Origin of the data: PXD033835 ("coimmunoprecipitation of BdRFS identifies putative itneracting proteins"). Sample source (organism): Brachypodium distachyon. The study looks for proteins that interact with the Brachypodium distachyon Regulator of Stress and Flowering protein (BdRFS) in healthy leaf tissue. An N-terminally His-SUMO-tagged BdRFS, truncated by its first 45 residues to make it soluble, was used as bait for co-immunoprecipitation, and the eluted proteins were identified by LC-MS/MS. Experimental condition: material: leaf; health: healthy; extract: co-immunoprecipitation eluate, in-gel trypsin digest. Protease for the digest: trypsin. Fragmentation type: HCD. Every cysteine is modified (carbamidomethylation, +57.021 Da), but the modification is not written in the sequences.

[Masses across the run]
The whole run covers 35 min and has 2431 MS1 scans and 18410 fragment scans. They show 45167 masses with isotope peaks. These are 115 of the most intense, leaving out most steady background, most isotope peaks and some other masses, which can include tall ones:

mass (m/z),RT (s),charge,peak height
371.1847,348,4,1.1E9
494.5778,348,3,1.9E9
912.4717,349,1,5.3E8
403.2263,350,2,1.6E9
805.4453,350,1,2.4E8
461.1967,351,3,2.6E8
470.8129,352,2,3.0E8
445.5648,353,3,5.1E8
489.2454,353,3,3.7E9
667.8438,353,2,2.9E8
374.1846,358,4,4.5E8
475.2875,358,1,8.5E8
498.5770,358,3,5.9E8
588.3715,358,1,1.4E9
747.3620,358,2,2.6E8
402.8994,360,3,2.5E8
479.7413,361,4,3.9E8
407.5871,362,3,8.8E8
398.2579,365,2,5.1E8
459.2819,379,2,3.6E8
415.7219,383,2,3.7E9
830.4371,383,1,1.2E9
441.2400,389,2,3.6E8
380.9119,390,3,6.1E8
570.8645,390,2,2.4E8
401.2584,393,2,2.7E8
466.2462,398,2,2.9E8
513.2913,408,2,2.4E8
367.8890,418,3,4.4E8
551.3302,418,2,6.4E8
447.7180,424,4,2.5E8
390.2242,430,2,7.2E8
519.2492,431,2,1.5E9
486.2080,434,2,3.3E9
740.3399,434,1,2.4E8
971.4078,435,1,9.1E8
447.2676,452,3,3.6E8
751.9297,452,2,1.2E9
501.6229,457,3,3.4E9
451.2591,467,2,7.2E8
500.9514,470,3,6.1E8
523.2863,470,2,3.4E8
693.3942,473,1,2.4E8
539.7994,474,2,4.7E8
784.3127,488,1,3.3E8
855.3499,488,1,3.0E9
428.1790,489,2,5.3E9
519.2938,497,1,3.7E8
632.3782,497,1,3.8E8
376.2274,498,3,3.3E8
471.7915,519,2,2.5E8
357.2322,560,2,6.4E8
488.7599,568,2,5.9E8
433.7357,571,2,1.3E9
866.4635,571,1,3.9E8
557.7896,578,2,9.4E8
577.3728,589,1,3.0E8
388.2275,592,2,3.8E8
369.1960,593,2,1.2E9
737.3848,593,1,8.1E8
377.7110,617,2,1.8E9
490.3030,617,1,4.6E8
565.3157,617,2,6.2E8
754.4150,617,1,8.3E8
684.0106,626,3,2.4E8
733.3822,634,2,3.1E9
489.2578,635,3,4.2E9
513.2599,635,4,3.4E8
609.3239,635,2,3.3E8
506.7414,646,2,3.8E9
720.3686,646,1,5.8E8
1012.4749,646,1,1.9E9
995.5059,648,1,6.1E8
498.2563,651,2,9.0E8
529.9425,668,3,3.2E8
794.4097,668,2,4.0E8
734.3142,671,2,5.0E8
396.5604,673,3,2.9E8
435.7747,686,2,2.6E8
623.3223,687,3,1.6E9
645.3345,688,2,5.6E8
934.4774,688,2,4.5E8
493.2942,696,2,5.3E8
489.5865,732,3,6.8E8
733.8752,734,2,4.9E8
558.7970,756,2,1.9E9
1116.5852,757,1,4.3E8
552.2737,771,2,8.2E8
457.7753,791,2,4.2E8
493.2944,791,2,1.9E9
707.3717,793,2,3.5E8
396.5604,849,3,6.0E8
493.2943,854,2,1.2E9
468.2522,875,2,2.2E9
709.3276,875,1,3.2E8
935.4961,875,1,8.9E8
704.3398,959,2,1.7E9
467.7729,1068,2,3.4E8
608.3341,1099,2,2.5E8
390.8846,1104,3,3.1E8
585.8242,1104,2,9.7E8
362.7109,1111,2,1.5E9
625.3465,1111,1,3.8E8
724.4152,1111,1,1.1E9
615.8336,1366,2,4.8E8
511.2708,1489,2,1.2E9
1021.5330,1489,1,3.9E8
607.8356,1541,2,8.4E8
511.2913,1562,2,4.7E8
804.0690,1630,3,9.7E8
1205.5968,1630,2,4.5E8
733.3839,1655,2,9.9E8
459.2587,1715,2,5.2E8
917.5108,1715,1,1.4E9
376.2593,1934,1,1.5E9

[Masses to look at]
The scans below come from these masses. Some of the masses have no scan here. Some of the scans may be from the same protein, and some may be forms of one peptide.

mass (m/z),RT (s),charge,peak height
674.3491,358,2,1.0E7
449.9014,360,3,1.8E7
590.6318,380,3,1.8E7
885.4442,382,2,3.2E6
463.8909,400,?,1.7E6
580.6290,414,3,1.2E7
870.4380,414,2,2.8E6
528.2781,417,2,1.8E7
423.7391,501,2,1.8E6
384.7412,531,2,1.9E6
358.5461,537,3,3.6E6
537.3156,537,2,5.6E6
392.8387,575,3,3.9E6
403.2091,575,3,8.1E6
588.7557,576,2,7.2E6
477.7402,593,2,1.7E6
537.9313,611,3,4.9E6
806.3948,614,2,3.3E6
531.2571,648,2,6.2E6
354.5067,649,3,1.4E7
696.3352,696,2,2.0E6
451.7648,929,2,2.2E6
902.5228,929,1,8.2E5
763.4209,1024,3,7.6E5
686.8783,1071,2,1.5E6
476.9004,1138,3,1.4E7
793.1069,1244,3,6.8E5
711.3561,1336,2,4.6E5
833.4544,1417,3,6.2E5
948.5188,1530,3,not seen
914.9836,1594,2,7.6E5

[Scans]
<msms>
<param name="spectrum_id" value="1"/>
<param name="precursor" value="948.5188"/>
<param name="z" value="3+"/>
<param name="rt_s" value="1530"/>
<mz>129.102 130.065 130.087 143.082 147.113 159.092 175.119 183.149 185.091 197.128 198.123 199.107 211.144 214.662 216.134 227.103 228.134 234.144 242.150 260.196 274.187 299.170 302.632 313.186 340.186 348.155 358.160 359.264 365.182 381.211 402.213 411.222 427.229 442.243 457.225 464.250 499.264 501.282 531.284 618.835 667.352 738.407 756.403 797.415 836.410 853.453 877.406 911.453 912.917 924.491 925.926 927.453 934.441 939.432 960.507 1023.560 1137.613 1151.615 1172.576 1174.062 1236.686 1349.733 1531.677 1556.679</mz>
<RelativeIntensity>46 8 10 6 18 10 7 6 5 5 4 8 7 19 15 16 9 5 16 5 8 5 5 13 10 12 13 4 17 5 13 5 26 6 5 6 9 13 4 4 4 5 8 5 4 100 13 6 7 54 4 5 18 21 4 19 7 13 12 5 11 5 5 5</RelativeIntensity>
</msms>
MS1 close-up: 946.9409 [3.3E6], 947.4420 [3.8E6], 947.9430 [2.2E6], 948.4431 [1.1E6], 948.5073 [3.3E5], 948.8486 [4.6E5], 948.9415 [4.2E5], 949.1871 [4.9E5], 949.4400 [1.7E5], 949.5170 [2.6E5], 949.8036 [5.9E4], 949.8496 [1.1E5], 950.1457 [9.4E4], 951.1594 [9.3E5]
Rank 1: AAVAWDANKPLVIEDVQVAPPQAGEVR
P(correct): 0.90
Protein: S-(hydroxymethyl)glutathione dehydrogenase (LOC100828897, I1IDV1)
Peak identities: 143.082 (b2), 159.092 (Imm-W), 175.119 (y1), 183.149 (internal PL-CO), 211.144 (internal PL), 228.134 (internal VQ), 242.150 (b3), 274.187 (y2), 299.170 (internal QVA), 313.186 (b4), 358.160 (internal IED), 427.229 (y8++), 442.243 (y4-H2O), 499.264 (b5), 531.284 (y5), 618.835 (b12++), 756.403 (y7), 797.415 (b15++), 853.453 (y8), 924.491 (y9), 960.507 (b18++), 1023.560 (y10), 1137.613 (b11), 1151.615 (y11), 1236.686 (b12)

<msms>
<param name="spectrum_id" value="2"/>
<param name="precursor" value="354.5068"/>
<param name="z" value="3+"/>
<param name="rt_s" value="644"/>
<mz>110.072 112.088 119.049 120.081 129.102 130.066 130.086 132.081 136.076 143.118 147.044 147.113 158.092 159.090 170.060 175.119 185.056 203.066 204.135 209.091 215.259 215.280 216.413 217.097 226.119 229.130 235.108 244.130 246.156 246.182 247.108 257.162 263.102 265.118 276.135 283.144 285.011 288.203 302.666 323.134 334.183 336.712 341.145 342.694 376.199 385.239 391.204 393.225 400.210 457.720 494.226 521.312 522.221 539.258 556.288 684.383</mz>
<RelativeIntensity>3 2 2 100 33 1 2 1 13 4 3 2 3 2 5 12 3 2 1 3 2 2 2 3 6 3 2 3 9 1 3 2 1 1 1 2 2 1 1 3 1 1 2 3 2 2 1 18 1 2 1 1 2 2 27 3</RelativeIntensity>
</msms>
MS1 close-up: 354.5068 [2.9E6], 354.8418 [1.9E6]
Rank 1: FDDKYFAR
P(correct): 0.99
Protein: 60S ribosomal protein L6 (LOC100823288, I1IB33)
Peak identities: 112.088 (Imm-R-NH3), 120.081 (Imm-F), 136.076 (Imm-Y), 158.092 (y1-NH3), 175.119 (y1), 229.130 (y2-NH3), 235.108 (a2), 244.130 (internal DK), 246.156 (y2), 263.102 (b2), 334.183 (y5-NH3++), 342.694 (y5++), 376.199 (y3-NH3), 391.204 (y6-H2O++), 393.225 (y3), 400.210 (y6++), 457.720 (y7++), 522.221 (internal DDKY), 539.258 (y4-NH3), 556.288 (y4), 684.383 (y5)

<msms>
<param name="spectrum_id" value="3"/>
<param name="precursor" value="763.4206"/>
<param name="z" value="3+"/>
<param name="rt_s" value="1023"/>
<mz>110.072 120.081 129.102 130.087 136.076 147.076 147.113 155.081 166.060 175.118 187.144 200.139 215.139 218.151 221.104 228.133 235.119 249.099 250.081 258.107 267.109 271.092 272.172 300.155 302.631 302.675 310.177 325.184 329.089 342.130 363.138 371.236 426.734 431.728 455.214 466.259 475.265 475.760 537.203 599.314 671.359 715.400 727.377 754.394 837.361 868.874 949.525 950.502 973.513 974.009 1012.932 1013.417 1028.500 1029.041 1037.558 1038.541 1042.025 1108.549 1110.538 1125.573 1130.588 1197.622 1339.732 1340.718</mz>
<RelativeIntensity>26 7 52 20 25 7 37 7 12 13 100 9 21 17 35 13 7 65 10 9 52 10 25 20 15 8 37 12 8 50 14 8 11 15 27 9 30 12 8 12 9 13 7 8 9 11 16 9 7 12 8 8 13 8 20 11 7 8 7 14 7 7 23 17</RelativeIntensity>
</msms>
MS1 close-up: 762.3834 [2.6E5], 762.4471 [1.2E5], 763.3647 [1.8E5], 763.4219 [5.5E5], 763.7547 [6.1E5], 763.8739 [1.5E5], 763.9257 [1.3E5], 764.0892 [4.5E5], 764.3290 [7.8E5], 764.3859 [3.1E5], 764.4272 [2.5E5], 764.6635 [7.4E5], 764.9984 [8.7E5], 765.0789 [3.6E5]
Rank 1: TIQEQLLLERDPHGNVQVAK
P(correct): 0.90
Protein: Pyrophosphate--fructose 6-phosphate 1-phosphotransferase subunit beta (LOC100846583, I1GZB7)
Peak identities: 110.072 (Imm-H), 129.102 (y1-H2O), 130.087 (y1-NH3), 147.113 (y1), 187.144 (a2), 200.139 (y2-H2O), 215.139 (b2), 218.151 (y2), 325.184 (b3-H2O), 426.734 (y8++), 455.214 (b4-NH3), 475.265 (y9++), 715.400 (y7), 949.525 (y9), 1029.041 (y18-NH3++), 1037.558 (y18++), 1339.732 (b11)

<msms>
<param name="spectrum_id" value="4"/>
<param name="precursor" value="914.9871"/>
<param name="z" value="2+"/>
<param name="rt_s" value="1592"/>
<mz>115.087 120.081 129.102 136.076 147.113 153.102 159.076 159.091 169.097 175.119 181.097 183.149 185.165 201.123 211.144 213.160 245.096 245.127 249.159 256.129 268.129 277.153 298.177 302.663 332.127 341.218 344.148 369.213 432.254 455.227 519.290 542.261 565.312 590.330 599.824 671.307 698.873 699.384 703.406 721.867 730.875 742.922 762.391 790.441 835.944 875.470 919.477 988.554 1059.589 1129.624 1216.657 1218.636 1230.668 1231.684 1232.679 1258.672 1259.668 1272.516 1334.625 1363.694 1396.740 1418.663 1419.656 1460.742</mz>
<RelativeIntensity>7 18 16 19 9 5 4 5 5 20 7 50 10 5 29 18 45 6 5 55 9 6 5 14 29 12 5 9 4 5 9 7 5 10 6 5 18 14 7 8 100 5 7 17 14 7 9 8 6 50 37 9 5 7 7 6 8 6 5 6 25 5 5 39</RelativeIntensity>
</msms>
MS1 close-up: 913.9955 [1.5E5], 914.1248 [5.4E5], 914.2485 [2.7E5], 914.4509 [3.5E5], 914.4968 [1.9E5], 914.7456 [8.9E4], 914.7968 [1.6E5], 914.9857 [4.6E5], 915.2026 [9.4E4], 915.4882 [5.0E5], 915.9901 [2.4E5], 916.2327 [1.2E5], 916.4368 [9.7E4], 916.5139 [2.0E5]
Rank 1: SAPLPM[+15.9949]SPLESLASSAVR
P(correct): 0.75
Lower-ranked matches: SAPIPM[+15.9949]SPLESLASSAVR, probability 0.15
I/L variants: identical fragment masses.
Protein: Pyruvate kinase (LOC100823647, I1J3C6)
Peak identities for the leading candidate: 159.076 (b2), 169.097 (internal AP), 175.119 (y1), 183.149 (internal PL-CO), 201.123 (internal SL), 211.144 (internal PL), 245.096 (internal PM[+15.9949]), 256.129 (b3), 298.177 (internal SPL), 332.127 (internal PM[+15.9949]S), 341.218 (a4), 369.213 (b4), 432.254 (y4), 519.290 (y5), 542.261 (internal PLPM[+15.9949]S), 565.312 (y11++), 590.330 (y6), 599.824 (y12-H2O++), 671.307 (internal PM[+15.9949]SPLE), 698.873 (y14-CH4SO++), 703.406 (y7), 721.867 (y14-H2O++), 730.875 (y14++), 790.441 (y8), 835.944 (y16++), 919.477 (y9), 1129.624 (y11), 1216.657 (y12), 1363.694 (y13), 1396.740 (y14-CH4SO), 1460.742 (y14)

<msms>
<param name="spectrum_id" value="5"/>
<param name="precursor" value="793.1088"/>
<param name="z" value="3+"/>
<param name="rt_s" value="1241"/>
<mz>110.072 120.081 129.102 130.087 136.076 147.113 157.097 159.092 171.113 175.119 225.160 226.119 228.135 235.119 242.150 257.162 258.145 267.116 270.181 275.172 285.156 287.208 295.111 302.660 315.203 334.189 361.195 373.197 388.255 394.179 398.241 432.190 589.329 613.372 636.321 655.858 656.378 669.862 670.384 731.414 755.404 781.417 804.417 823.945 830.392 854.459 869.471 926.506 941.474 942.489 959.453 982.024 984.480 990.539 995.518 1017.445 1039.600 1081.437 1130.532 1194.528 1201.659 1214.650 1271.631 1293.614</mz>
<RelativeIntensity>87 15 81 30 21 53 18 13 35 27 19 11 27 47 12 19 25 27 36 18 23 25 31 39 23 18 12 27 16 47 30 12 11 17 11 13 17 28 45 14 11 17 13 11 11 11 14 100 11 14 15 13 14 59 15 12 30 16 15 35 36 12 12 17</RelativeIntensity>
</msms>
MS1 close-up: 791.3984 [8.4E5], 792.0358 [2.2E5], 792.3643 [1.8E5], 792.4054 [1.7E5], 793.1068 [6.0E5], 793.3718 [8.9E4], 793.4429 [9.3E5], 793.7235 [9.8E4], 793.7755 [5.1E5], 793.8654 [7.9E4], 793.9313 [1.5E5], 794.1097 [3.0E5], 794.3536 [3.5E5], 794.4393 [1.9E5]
Rank 1: IGVQPHVIELDHLGAQGPQLQK
P(correct): 0.99
Protein: Glutaredoxin domain-containing protein (LOC100842156, I1I054)
Peak identities: 110.072 (Imm-H), 129.102 (y1-H2O), 130.087 (y1-NH3), 147.113 (y1), 157.097 (internal GV), 171.113 (b2), 226.119 (internal QP), 228.135 (internal VQ), 235.119 (internal PH), 242.150 (internal QL), 257.162 (y2-H2O), 258.145 (y2-NH3), 270.181 (b3), 275.172 (y2), 285.156 (internal GVQ), 334.189 (internal PHV), 388.255 (y3), 398.241 (b4), 613.372 (y5), 669.862 (b12++), 670.384 (y6), 731.414 (b7), 781.417 (y7-NH3), 823.945 (y15++), 854.459 (b16++), 869.471 (y8), 926.506 (y9), 982.024 (y18-NH3++), 990.539 (y18++), 995.518 (b19++), 1039.600 (y10), 1201.659 (b11)

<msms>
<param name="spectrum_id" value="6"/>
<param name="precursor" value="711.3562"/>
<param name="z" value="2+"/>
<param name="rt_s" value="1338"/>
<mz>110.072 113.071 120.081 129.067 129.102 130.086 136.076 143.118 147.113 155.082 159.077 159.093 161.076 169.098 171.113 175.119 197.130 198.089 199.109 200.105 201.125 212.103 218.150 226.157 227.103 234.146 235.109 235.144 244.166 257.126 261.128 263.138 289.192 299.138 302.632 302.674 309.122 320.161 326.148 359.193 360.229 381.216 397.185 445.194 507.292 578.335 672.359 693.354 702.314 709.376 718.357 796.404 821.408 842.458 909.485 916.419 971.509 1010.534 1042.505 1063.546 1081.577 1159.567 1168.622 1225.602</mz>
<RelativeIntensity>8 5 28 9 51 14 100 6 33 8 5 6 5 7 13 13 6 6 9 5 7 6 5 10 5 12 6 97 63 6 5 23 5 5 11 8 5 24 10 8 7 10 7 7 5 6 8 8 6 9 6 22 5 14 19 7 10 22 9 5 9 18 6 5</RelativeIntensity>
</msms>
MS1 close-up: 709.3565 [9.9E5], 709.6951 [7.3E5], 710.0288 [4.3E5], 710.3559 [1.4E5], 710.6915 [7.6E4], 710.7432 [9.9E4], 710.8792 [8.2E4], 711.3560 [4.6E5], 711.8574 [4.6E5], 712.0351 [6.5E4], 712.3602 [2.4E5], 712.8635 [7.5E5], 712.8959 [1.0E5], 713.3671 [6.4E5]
Rank 1: YVGMEGLDVVDPK
P(correct): 0.99
Protein: 4-coumarate--CoA ligase (LOC100835764, I1H6A1)
Peak identities: 129.102 (y1-H2O), 130.086 (y1-NH3), 136.076 (Imm-Y), 143.118 (internal GL-CO), 147.113 (y1), 171.113 (internal GL), 226.157 (y2-H2O), 235.144 (a2), 244.166 (y2), 263.138 (b2), 320.161 (b3), 359.193 (y3), 672.359 (y6), 842.458 (y8), 971.509 (y9), 1159.567 (y11)

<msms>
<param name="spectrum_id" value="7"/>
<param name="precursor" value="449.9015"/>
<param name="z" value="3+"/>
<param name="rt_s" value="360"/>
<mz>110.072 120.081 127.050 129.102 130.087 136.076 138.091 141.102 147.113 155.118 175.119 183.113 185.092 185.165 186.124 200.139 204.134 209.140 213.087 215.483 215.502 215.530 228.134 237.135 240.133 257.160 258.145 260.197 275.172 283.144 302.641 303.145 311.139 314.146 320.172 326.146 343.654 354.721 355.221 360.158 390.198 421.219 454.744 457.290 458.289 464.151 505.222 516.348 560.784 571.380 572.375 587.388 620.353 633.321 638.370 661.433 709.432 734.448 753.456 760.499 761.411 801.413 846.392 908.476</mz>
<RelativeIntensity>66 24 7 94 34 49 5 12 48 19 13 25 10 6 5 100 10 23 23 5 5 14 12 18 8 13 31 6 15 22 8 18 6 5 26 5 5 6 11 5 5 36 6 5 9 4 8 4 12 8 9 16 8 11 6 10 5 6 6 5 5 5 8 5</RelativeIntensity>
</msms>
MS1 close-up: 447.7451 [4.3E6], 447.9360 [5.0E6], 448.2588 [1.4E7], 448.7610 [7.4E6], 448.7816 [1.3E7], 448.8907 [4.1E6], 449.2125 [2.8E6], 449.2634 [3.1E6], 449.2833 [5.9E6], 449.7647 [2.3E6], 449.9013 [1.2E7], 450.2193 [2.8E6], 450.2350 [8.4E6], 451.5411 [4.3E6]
Rank 1: NLPDFKKDDQK
P(correct): 0.99
Protein: 60S ribosomal protein L6 (LOC100823288, I1IB33)
Peak identities: 120.081 (Imm-F), 129.102 (y1-H2O), 130.087 (y1-NH3), 138.091 (y2++), 147.113 (y1), 200.139 (a2), 228.134 (b2), 257.160 (y2-H2O), 258.145 (y2-NH3), 275.172 (y2), 390.198 (y3), 454.744 (y7++), 505.222 (y4), 560.784 (y9++), 633.321 (y5), 761.411 (y6), 908.476 (y7)

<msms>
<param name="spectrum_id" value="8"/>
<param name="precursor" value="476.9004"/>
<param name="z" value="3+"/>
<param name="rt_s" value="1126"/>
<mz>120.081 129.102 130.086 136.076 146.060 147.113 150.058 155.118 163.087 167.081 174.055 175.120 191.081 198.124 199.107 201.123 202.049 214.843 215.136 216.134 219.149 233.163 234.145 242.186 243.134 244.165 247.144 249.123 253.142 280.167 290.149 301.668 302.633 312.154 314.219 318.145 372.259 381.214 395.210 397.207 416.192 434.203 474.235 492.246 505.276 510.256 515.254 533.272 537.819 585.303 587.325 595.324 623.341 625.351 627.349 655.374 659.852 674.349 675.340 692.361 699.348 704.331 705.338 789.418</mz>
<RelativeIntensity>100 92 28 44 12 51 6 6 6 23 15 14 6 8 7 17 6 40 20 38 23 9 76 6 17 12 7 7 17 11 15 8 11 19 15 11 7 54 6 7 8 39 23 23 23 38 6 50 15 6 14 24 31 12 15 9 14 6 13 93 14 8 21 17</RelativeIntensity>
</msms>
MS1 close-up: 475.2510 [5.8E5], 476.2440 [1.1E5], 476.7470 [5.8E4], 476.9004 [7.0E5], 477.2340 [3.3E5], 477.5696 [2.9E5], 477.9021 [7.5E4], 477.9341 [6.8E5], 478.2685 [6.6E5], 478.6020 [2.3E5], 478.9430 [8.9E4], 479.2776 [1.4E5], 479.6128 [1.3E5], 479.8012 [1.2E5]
Rank 1: unidentified

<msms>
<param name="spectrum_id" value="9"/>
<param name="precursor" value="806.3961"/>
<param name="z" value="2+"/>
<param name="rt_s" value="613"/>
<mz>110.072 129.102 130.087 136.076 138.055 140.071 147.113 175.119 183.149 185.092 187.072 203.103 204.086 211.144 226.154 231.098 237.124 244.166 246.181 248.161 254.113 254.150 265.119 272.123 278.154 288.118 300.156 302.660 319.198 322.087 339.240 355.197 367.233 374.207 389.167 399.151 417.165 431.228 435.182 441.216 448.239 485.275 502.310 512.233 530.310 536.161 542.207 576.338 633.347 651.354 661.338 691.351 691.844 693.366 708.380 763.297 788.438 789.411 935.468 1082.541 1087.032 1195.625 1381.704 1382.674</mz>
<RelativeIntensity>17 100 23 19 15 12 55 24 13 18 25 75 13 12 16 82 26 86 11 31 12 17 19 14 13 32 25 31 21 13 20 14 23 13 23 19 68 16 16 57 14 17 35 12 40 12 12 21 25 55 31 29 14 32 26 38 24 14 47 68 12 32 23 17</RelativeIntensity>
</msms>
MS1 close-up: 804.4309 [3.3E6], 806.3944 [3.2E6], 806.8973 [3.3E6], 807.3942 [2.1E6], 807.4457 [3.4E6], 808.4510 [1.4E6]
Rank 1: TEGELFETEKEATK
P(correct): 0.99
Protein: a variant or close relative of 60S ribosomal protein L6 (LOC100823288, I1IB33)
Peak identities: 129.102 (y1-H2O), 130.087 (y1-NH3), 147.113 (y1), 203.103 (a2), 231.098 (b2), 248.161 (y2), 288.118 (b3), 300.156 (internal GEL), 319.198 (y3), 389.167 (a4), 399.151 (b4-H2O), 417.165 (b4), 448.239 (y4), 512.233 (b5-H2O), 576.338 (y5), 691.351 (y12++), 789.411 (y7-NH3), 935.468 (y8), 1082.541 (y9), 1195.625 (y10), 1381.704 (y12)

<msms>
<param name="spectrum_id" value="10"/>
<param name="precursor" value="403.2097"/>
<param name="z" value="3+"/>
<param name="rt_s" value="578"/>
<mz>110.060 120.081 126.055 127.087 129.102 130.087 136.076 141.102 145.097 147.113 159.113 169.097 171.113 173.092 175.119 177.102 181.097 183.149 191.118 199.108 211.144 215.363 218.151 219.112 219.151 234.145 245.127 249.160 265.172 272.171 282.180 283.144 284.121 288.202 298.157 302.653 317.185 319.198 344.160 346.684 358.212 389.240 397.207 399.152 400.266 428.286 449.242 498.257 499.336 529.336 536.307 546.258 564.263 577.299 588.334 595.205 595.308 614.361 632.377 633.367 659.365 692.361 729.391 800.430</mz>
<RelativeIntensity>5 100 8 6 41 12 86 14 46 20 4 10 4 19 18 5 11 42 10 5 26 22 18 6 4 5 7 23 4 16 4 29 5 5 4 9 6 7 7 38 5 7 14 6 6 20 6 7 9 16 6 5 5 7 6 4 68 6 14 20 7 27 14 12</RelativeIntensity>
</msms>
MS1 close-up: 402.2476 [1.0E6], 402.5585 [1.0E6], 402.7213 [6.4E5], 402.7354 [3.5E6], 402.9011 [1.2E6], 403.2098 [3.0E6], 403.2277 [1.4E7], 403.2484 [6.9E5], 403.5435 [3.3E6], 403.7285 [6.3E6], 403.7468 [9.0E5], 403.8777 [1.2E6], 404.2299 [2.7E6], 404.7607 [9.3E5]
Rank 1: FYPADDVKPR
P(correct): 0.99
Protein: 60S ribosomal protein L6 (LOC100823288, I1IB33)
Peak identities: 120.081 (Imm-F), 136.076 (Imm-Y), 175.119 (y1), 272.171 (y2), 283.144 (a2), 397.207 (precursor-H2O+++), 399.152 (internal PADD), 400.266 (y3), 449.242 (y8++), 499.336 (y4), 614.361 (y5), 729.391 (y6), 800.430 (y7)

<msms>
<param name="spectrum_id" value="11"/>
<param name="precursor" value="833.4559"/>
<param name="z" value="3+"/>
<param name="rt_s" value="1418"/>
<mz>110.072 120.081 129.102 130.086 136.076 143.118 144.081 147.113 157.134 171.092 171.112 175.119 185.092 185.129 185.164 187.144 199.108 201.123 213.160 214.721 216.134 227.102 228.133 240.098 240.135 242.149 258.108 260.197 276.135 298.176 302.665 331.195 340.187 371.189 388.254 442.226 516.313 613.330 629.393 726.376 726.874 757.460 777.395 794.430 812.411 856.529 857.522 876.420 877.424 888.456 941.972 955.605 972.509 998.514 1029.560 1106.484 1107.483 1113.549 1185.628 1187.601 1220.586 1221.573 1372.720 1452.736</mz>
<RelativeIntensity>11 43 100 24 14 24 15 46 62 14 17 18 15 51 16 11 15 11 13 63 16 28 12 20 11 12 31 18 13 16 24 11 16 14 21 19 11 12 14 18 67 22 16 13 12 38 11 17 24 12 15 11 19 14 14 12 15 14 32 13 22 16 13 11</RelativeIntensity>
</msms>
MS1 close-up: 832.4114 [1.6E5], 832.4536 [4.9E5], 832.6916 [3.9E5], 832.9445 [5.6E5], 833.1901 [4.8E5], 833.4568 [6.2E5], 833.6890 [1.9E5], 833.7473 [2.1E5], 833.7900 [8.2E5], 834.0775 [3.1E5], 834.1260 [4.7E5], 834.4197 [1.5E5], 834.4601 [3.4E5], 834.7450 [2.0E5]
Rank 1: ALEQLDAAVSKGDASSVVQLQGAIK
P(correct): 0.99
Protein: Superoxide dismutase (LOC100825602, I1HKJ7)
Peak identities: 129.102 (y1-H2O), 130.086 (y1-NH3), 147.113 (y1), 157.134 (a2), 185.129 (b2), 242.149 (internal AAV), 258.108 (internal DAA), 260.197 (y2), 371.189 (internal LEQ), 388.254 (y4), 442.226 (b4), 516.313 (y5), 629.393 (y6), 757.460 (y7), 794.430 (y16++), 812.411 (b8), 856.529 (y8), 955.605 (y9), 972.509 (y20++), 998.514 (b10), 1372.720 (y14)

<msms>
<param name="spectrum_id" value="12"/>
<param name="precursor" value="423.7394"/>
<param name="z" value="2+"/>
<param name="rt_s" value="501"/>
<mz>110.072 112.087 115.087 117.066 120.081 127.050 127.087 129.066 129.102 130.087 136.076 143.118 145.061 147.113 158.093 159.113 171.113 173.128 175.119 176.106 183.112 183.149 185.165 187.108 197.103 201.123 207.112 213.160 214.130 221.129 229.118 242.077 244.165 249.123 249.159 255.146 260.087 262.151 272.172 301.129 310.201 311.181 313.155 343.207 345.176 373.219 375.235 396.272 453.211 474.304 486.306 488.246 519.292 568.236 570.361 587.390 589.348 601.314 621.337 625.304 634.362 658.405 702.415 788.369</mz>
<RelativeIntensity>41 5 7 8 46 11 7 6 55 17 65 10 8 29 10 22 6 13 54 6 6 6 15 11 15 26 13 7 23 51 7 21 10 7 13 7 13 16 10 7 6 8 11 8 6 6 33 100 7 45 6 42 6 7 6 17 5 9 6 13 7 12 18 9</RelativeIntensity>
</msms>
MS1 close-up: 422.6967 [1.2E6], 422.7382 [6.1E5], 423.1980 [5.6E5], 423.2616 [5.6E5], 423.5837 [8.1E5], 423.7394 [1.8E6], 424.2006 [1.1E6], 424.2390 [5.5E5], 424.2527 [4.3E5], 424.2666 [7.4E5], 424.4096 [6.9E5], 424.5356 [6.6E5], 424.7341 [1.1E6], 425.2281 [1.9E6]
Rank 1: GSDLVTVR
P(correct): 0.99
Protein: Pyruvate kinase (LOC100823647, I1J3C6)
Peak identities: 112.087 (Imm-R-NH3), 117.066 (a2), 127.050 (b2-H2O), 145.061 (b2), 158.093 (y1-NH3), 175.119 (y1), 242.077 (b3-H2O), 260.087 (b3), 375.235 (y3), 474.304 (y4), 570.361 (y5-NH3), 587.390 (y5), 702.415 (y6)

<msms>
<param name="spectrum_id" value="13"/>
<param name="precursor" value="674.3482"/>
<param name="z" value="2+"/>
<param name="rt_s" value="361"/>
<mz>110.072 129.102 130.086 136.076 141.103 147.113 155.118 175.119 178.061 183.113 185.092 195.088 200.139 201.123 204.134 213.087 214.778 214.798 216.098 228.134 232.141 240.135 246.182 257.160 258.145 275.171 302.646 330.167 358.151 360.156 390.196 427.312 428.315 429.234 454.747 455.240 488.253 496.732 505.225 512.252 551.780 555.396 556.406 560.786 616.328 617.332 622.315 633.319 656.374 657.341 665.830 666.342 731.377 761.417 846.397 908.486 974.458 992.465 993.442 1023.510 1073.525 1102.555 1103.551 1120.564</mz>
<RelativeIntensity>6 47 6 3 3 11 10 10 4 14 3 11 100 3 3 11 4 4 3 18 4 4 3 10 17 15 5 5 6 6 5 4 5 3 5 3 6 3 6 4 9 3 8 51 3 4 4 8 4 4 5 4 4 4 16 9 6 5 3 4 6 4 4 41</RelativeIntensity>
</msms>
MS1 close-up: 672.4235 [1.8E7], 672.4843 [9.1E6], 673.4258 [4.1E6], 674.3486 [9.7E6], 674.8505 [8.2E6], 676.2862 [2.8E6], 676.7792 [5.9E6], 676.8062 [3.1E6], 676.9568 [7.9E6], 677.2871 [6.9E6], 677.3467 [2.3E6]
The same neutral mass as scan 7, in a different charge state and at about the same time. Recurring here: scan 7's y2, y3, y4, y5, y6, y7, y7++ and y9++.
Rank 1: NLPDFKKDDQK
P(correct): 0.99
Protein: 60S ribosomal protein L6 (LOC100823288, I1IB33)
Peak identities: 129.102 (y1-H2O), 130.086 (y1-NH3), 147.113 (y1), 185.092 (internal PD-CO), 200.139 (a2), 213.087 (internal PD), 228.134 (b2), 257.160 (y2-H2O), 258.145 (y2-NH3), 275.171 (y2), 360.156 (internal PDF), 390.196 (y3), 454.747 (y7++), 488.253 (internal PDFK), 505.225 (y4), 551.780 (y9-H2O++), 560.786 (y9++), 617.332 (y10++), 633.319 (y5), 665.830 (precursor-NH3++), 731.377 (internal PDFKKD), 761.417 (y6), 908.486 (y7), 1023.510 (y8), 1073.525 (b9), 1102.555 (y9-H2O), 1103.551 (y9-H2O isotope), 1120.564 (y9)

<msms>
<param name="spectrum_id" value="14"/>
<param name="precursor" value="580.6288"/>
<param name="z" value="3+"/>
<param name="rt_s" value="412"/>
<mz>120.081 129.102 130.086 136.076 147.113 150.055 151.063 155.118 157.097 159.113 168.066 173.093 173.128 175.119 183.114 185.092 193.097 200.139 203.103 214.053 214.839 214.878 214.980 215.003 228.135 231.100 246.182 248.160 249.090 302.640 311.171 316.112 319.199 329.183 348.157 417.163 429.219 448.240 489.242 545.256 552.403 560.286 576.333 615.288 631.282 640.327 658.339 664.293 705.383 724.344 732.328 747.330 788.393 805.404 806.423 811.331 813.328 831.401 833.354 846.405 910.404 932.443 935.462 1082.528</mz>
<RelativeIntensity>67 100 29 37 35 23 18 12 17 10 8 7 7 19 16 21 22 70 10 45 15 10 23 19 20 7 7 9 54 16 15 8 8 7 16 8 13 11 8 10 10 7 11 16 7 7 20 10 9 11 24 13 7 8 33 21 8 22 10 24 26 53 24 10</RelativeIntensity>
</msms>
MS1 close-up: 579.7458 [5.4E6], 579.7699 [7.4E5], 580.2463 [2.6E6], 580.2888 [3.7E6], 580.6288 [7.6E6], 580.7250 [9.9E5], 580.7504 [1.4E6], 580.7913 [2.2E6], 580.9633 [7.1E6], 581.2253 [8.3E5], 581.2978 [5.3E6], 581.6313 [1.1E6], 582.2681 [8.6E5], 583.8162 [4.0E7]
Against scan 9, this peptide measures about 128.09 Da heavier. Shared peaks include scan 9's y1, y2, y3, y4, y5, y8 and y9. Shifted by that mass: that scan's b4 to 545.256 (b5 here).
Rank 1: KTEGELFETEKEATK
P(correct): 0.99
Protein: a variant or close relative of 60S ribosomal protein L6 (LOC100823288, I1IB33)
Peak identities: 120.081 (Imm-F), 129.102 (y1-H2O), 130.086 (y1-NH3), 147.113 (y1), 248.160 (y2), 311.171 (internal KEA-H2O), 316.112 (internal EGE), 319.199 (y3), 329.183 (internal KEA), 417.163 (internal TEGE), 448.240 (y4), 545.256 (b5), 576.333 (y5), 640.327 (b6-H2O), 658.339 (b6), 705.383 (y6), 805.404 (b7), 806.423 (y7), 935.462 (y8), 1082.528 (y9)

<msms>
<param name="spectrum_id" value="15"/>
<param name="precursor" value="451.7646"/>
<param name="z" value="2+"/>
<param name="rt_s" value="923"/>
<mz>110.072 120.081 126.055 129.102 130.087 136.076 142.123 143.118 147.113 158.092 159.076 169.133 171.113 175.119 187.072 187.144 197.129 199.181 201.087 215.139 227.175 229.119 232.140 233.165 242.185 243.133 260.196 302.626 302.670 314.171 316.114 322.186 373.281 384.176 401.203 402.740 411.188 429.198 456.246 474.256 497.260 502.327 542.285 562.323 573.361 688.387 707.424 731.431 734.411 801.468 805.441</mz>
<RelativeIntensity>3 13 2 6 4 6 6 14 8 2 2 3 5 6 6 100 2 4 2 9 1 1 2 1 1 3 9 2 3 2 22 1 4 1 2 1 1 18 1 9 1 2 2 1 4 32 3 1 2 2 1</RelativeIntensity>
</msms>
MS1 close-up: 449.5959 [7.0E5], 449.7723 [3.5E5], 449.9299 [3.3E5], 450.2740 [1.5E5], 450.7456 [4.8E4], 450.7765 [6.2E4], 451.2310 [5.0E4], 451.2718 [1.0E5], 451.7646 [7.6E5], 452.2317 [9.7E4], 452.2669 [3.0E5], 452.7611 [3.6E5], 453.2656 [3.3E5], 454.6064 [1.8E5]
Rank 1: TIDAELIK
P(correct): 0.99
Protein: 60S ribosomal protein L6 (LOC100823288, I1IB33)
Peak identities: 129.102 (y1-H2O), 130.087 (y1-NH3), 147.113 (y1), 159.076 (internal DA-CO), 187.072 (internal DA), 187.144 (a2), 197.129 (b2-H2O), 199.181 (internal LI-CO), 201.087 (internal AE), 215.139 (b2), 227.175 (internal LI), 229.119 (internal ID), 242.185 (y2-H2O), 243.133 (internal EL), 260.196 (y2), 314.171 (internal AEL), 316.114 (internal DAE), 373.281 (y3), 401.203 (b4), 429.198 (internal IDAE), 502.327 (y4), 573.361 (y5), 688.387 (y6), 801.468 (y7)

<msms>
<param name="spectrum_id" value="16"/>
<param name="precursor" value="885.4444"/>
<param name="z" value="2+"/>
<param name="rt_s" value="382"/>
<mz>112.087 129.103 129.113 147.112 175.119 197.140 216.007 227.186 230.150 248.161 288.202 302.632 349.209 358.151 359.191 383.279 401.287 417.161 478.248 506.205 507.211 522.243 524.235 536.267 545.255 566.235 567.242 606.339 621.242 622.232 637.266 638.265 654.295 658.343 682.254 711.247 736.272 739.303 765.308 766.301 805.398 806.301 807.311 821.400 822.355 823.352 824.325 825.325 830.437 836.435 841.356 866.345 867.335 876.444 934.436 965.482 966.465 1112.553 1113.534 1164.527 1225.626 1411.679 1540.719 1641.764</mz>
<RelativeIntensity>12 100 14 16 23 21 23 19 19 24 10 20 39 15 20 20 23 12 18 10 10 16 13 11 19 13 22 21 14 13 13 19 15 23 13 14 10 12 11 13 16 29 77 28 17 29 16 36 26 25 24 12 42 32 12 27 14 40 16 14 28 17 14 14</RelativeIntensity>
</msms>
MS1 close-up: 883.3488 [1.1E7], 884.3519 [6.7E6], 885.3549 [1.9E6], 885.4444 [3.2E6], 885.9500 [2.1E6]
Rank 1: KTEGELFETEKETTK
P(correct): 0.99
Protein: 60S ribosomal protein L6 (LOC100823288, I1IB33)
Peak identities: 129.103 (y1-H2O), 147.112 (y1), 230.150 (b2), 248.161 (y2), 349.209 (y3), 359.191 (b3), 417.161 (internal TEGE), 478.248 (y4), 507.211 (internal FETE), 545.255 (b5), 606.339 (y5), 658.343 (b6), 805.398 (b7), 821.400 (y14++), 836.435 (y7), 876.444 (precursor-H2O++), 934.436 (b8), 965.482 (y8), 1112.553 (y9), 1164.527 (b10), 1225.626 (y10), 1411.679 (y12), 1540.719 (y13), 1641.764 (y14)

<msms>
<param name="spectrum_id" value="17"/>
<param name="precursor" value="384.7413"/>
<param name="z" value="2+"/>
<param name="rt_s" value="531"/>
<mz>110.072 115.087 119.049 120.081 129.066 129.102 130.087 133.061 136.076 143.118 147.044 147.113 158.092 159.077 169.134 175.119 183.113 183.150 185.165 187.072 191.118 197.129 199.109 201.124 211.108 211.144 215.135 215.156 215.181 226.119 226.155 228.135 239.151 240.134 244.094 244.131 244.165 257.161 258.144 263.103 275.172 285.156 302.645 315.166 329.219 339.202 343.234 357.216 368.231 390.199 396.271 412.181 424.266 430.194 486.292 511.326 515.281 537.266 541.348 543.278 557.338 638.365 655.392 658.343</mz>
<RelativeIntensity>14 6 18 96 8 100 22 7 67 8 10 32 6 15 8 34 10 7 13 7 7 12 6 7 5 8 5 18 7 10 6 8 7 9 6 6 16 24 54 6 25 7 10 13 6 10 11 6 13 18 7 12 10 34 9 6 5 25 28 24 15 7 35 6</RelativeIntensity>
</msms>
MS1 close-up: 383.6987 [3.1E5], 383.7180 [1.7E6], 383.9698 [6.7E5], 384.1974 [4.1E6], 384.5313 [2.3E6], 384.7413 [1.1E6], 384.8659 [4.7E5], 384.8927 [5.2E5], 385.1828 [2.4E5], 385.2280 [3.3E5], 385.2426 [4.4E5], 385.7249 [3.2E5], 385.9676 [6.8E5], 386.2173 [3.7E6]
Rank 1: INGVPIR
P(correct): 0.40
Protein: 60S ribosomal protein L6 (LOC100823288, I1IB33), if the peptide is right
Peak identities: 158.092 (y1-NH3), 175.119 (y1), 211.108 (b2-NH3), 228.135 (b2), 257.161 (a3), 285.156 (b3), 368.231 (y3-NH3), 541.348 (y5), 638.365 (y6-NH3), 655.392 (y6)

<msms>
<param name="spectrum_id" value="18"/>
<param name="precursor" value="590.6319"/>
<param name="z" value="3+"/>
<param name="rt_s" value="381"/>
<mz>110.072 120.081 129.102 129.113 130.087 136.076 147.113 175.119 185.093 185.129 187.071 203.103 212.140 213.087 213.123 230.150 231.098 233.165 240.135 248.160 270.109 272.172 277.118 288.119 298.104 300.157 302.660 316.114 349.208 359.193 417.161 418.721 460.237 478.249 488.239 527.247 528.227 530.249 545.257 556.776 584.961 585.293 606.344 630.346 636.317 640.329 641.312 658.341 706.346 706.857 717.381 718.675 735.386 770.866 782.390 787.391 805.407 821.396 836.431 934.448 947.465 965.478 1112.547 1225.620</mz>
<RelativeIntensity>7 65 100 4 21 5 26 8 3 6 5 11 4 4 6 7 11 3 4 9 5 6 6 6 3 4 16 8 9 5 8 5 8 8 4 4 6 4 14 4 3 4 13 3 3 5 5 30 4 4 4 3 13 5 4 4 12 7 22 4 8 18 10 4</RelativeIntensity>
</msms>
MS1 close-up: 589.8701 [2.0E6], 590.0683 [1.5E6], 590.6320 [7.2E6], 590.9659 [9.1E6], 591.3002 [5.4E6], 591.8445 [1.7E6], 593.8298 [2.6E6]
Same neutral mass as scan 16, in a different charge state and at about the same time. The peaks in common include scan 16's y3, y4, y5, y7, y8, y9, y10 and y14++.
Rank 1: KTEGELFETEKETTK
P(correct): 0.99
Protein: 60S ribosomal protein L6 (LOC100823288, I1IB33)
Peak identities: 120.081 (Imm-F), 129.102 (y1-H2O), 130.087 (y1-NH3), 147.113 (y1), 185.093 (internal TT-H2O), 187.071 (internal EG), 203.103 (internal TT), 212.140 (b2-H2O), 213.087 (internal TE-H2O), 213.123 (b2-NH3), 230.150 (b2), 231.098 (internal TE), 248.160 (y2), 270.109 (internal TEG-H2O), 277.118 (internal FE), 288.119 (internal TEG), 298.104 (internal EGE-H2O), 300.157 (internal GEL), 316.114 (internal EGE), 349.208 (y3), 359.193 (b3), 417.161 (internal TEGE), 418.721 (y7++), 460.237 (y4-H2O), 478.249 (y4), 527.247 (b5-H2O), 528.227 (b5-NH3), 545.257 (b5), 556.776 (y9++), 584.961 (precursor-NH3+++), 585.293 (precursor-NH3+++ isotope), 606.344 (y5), 630.346 (a6), 640.329 (b6-H2O), 641.312 (b6-NH3), 658.341 (b6), 706.346 (y12++), 717.381 (y6-H2O), 735.386 (y6), 770.866 (y13++), 787.391 (b7-H2O), 805.407 (b7), 821.396 (y14++), 836.431 (y7), 934.448 (b8), 947.465 (y8-H2O), 965.478 (y8), 1112.547 (y9), 1225.620 (y10)

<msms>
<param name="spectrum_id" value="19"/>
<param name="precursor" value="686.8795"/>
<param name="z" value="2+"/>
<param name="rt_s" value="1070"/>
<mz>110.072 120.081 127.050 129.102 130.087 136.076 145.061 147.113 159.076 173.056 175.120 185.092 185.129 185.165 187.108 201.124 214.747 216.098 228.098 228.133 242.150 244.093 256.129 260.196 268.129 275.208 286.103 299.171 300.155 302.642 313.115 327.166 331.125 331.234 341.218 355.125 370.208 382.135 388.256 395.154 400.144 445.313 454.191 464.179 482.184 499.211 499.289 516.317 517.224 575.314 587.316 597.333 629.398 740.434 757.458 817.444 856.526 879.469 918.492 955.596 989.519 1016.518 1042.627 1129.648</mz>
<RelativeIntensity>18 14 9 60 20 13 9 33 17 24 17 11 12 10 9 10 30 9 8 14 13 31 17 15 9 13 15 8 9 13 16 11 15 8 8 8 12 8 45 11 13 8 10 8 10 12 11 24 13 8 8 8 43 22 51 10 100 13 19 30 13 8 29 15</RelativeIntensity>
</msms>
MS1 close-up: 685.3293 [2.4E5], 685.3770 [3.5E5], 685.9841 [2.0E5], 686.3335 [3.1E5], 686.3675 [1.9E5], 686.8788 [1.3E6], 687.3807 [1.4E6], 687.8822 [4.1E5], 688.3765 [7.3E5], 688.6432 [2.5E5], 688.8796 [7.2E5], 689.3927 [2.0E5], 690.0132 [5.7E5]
Against scan 11, the neutral mass is about 1125.60 Da lighter. Shared peaks include scan 11's y1, y2, y4, y5, y6, y7, y8 and y9.
Rank 1: GDASSVVQLQGAIK
P(correct): 0.99
Protein: Superoxide dismutase (LOC100825602, I1HKJ7)
Peak identities: 129.102 (y1-H2O), 130.087 (y1-NH3), 145.061 (a2), 147.113 (y1), 159.076 (internal AS), 173.056 (b2), 185.129 (internal AI), 187.108 (internal SV), 216.098 (a3), 228.133 (internal VQ), 242.150 (internal QL), 244.093 (b3), 260.196 (y2), 299.171 (internal LQG), 313.115 (b4-H2O), 331.125 (b4), 331.234 (y3), 341.218 (internal VQL), 370.208 (internal QLQ), 388.256 (y4), 400.144 (b5-H2O), 499.211 (b6-H2O), 499.289 (y5-NH3), 516.317 (y5), 517.224 (b6), 629.398 (y6), 740.434 (y7-NH3), 757.458 (y7), 856.526 (y8), 955.596 (y9), 1042.627 (y10), 1129.648 (y11)

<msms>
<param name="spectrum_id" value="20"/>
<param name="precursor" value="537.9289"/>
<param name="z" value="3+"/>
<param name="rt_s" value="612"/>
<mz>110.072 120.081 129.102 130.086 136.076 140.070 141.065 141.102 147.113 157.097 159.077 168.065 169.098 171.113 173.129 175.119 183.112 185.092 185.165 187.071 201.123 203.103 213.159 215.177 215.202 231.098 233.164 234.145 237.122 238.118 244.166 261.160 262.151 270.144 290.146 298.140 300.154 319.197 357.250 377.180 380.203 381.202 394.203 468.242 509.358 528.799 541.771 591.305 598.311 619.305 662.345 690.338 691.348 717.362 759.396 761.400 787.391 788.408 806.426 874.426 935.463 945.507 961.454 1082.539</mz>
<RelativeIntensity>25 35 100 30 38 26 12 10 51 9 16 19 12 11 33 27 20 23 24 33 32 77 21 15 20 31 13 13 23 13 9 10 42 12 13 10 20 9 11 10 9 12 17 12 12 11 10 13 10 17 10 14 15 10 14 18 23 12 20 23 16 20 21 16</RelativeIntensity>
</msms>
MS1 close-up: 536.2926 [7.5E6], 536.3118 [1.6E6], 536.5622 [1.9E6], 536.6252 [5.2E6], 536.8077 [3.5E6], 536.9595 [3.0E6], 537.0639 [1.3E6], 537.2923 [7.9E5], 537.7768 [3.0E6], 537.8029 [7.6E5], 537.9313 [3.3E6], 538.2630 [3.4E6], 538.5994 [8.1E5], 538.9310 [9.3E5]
Same neutral mass as scan 9, at another charge and at about the same time. Shared peaks include that scan's b2, y1, y3, y8, y9 and y12++.
Rank 1: TEGELFETEKEATK
P(correct): 0.99
Protein: a variant or close relative of 60S ribosomal protein L6 (LOC100823288, I1IB33)
Peak identities: 120.081 (Imm-F), 129.102 (y1-H2O), 130.086 (y1-NH3), 147.113 (y1), 203.103 (a2), 231.098 (b2), 300.154 (internal GEL), 319.197 (y3), 468.242 (y8++), 541.771 (y9++), 598.311 (y10++), 691.348 (y12++), 788.408 (y7-H2O), 806.426 (y7), 935.463 (y8), 1082.539 (y9)

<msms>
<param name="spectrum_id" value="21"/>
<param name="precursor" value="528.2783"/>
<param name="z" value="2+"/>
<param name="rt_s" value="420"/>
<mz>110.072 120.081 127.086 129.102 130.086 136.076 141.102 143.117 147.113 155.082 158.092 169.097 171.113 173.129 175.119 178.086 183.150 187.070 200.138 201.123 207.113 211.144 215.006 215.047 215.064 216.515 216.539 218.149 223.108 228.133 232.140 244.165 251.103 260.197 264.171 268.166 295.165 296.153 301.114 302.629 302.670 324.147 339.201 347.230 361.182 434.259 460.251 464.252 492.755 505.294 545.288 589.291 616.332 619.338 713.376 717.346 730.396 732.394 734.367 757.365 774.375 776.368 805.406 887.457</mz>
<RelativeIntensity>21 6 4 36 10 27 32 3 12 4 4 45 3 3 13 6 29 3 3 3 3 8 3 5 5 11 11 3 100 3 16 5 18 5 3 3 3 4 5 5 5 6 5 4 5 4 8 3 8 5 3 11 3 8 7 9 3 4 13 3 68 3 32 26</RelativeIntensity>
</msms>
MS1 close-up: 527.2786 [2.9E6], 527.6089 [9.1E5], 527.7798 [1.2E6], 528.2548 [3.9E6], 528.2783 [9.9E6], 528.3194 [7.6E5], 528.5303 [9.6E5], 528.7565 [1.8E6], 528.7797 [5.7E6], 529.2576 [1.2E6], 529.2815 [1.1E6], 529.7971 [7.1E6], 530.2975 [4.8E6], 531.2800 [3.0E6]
Rank 1: APIGQEVEGR
P(correct): 0.99
Protein: NADH-cytochrome b5 reductase (LOC100829805, I1HCH9)
Peak identities: 141.102 (a2), 158.092 (y1-NH3), 169.097 (b2), 175.119 (y1), 232.140 (y2), 264.171 (b3-H2O), 268.166 (internal PIG), 339.201 (b4), 361.182 (y3), 460.251 (y4), 492.755 (y9++), 589.291 (y5), 717.346 (y6), 774.375 (y7), 887.457 (y8)

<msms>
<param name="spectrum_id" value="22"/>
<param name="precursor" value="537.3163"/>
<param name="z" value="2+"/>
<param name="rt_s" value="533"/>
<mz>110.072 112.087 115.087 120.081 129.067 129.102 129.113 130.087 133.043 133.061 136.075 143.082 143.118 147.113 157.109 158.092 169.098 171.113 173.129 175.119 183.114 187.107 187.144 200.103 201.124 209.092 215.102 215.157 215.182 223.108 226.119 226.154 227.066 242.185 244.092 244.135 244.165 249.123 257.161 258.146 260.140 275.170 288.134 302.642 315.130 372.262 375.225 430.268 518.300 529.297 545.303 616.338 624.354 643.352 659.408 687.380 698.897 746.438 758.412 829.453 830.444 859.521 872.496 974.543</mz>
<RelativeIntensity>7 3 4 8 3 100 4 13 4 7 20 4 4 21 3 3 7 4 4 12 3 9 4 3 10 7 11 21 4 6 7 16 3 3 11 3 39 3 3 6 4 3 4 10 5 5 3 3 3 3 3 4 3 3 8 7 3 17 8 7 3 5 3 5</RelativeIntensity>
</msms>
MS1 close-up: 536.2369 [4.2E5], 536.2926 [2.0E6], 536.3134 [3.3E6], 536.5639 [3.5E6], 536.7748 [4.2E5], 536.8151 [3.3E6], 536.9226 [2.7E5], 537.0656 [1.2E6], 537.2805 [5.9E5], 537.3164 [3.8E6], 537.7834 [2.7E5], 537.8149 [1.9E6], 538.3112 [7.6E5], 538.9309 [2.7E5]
Rank 1: VDISGVKVEK
P(correct): 0.99
Protein: 60S ribosomal protein L6 (LOC100823288, I1IB33)
Peak identities: 129.102 (y1-H2O), 130.087 (y1-NH3), 147.113 (y1), 187.107 (a2), 215.102 (b2), 258.146 (y2-H2O), 375.225 (y3), 430.268 (y8++), 659.408 (y6), 746.438 (y7), 859.521 (y8), 974.543 (y9)

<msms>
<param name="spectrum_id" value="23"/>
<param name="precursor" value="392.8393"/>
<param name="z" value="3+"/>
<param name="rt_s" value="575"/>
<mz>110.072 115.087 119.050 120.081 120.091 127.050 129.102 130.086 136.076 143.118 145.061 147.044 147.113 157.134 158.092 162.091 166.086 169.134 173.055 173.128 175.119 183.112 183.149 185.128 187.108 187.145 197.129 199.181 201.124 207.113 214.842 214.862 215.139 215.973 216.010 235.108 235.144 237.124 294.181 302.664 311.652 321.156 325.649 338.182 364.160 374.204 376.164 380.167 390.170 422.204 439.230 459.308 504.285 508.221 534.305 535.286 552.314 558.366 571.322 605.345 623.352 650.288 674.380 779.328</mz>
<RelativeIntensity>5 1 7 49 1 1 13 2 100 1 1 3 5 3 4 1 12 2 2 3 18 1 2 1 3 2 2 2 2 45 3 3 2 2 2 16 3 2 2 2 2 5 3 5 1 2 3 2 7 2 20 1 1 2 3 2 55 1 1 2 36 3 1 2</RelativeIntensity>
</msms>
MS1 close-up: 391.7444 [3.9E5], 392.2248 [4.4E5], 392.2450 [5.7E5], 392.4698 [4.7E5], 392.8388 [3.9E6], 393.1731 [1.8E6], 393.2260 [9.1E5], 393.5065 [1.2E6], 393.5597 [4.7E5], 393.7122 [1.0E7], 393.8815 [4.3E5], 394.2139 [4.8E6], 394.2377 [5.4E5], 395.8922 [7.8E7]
Rank 1: DGDKPHEMTF
P(correct): 0.90
Protein: 60S ribosomal protein L6 (LOC100823288, I1IB33)
Peak identities: 110.072 (Imm-H), 120.081 (Imm-F), 145.061 (a2), 166.086 (y1), 173.055 (b2), 325.649 (b6++), 380.167 (y3-H2O), 390.170 (b7++), 650.288 (b6), 779.328 (b7)

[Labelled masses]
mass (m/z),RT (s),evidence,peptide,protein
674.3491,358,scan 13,NLPDFKKDDQK,60S ribosomal protein L6 (I1IB33)
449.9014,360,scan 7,NLPDFKKDDQK,60S ribosomal protein L6 (I1IB33)
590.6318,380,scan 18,KTEGELFETEKETTK,60S ribosomal protein L6 (I1IB33)
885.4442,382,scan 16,KTEGELFETEKETTK,60S ribosomal protein L6 (I1IB33)
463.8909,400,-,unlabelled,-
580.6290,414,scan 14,KTEGELFETEKEATK,a variant or close relative of 60S ribosomal protein L6 (I1IB33)
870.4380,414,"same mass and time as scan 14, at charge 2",KTEGELFETEKEATK,a variant or close relative of 60S ribosomal protein L6 (I1IB33)
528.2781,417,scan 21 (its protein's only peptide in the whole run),APIGQEVEGR,NADH-cytochrome b5 reductase (I1HCH9) (rests on one peptide)
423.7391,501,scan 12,GSDLVTVR,Pyruvate kinase (I1J3C6)
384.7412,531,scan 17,INGVPIR (only a guess),"60S ribosomal protein L6 (I1IB33), if the peptide is right"
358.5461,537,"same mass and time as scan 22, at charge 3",VDISGVKVEK,60S ribosomal protein L6 (I1IB33)
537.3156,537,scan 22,VDISGVKVEK,60S ribosomal protein L6 (I1IB33)
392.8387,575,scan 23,DGDKPHEMTF,60S ribosomal protein L6 (I1IB33)
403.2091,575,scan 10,FYPADDVKPR,60S ribosomal protein L6 (I1IB33)
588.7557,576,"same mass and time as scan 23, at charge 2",DGDKPHEMTF,60S ribosomal protein L6 (I1IB33)
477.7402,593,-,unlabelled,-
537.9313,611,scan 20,TEGELFETEKEATK,a variant or close relative of 60S ribosomal protein L6 (I1IB33)
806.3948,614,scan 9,TEGELFETEKEATK,a variant or close relative of 60S ribosomal protein L6 (I1IB33)
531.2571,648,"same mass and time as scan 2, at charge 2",FDDKYFAR,60S ribosomal protein L6 (I1IB33)
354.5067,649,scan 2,FDDKYFAR,60S ribosomal protein L6 (I1IB33)
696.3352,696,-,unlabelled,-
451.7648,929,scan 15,TIDAELIK,60S ribosomal protein L6 (I1IB33)
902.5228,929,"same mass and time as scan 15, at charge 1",TIDAELIK,60S ribosomal protein L6 (I1IB33)
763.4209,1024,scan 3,TIQEQLLLERDPHGNVQVAK,Pyrophosphate--fructose 6-phosphate 1-phosphotransferase subunit beta (I1GZB7)
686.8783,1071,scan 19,GDASSVVQLQGAIK,Superoxide dismutase (I1HKJ7)
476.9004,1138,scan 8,unlabelled,-
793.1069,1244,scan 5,IGVQPHVIELDHLGAQGPQLQK,Glutaredoxin domain-containing protein (I1I054)
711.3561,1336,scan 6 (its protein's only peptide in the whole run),YVGMEGLDVVDPK,4-coumarate--CoA ligase (I1H6A1) (rests on one peptide)
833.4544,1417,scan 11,ALEQLDAAVSKGDASSVVQLQGAIK,Superoxide dismutase (I1HKJ7)
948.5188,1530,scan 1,AAVAWDANKPLVIEDVQVAPPQAGEVR,S-(hydroxymethyl)glutathione dehydrogenase (I1IDV1)
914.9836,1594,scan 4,SAPLPM[+15.9949]SPLESLASSAVR (I or L uncertain),Pyruvate kinase (I1J3C6)

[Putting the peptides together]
- Scans 2, 7, 9, 10, 13, 14, 15, 16, 18, 20, 22 and 23: 9 peptides of 60S ribosomal protein L6 (LOC100823288, I1IB33) or of its close relatives. Scan 17 may belong here too.
- Scans 4 and 12: 2 peptides of Pyruvate kinase (LOC100823647, I1J3C6). These scans cover residues 222-229 and 375-392 of its 514 residues.
- Scans 11 and 19: 2 peptides of Superoxide dismutase (LOC100825602, I1HKJ7). These scans cover residues 69-93 of its 230 residues.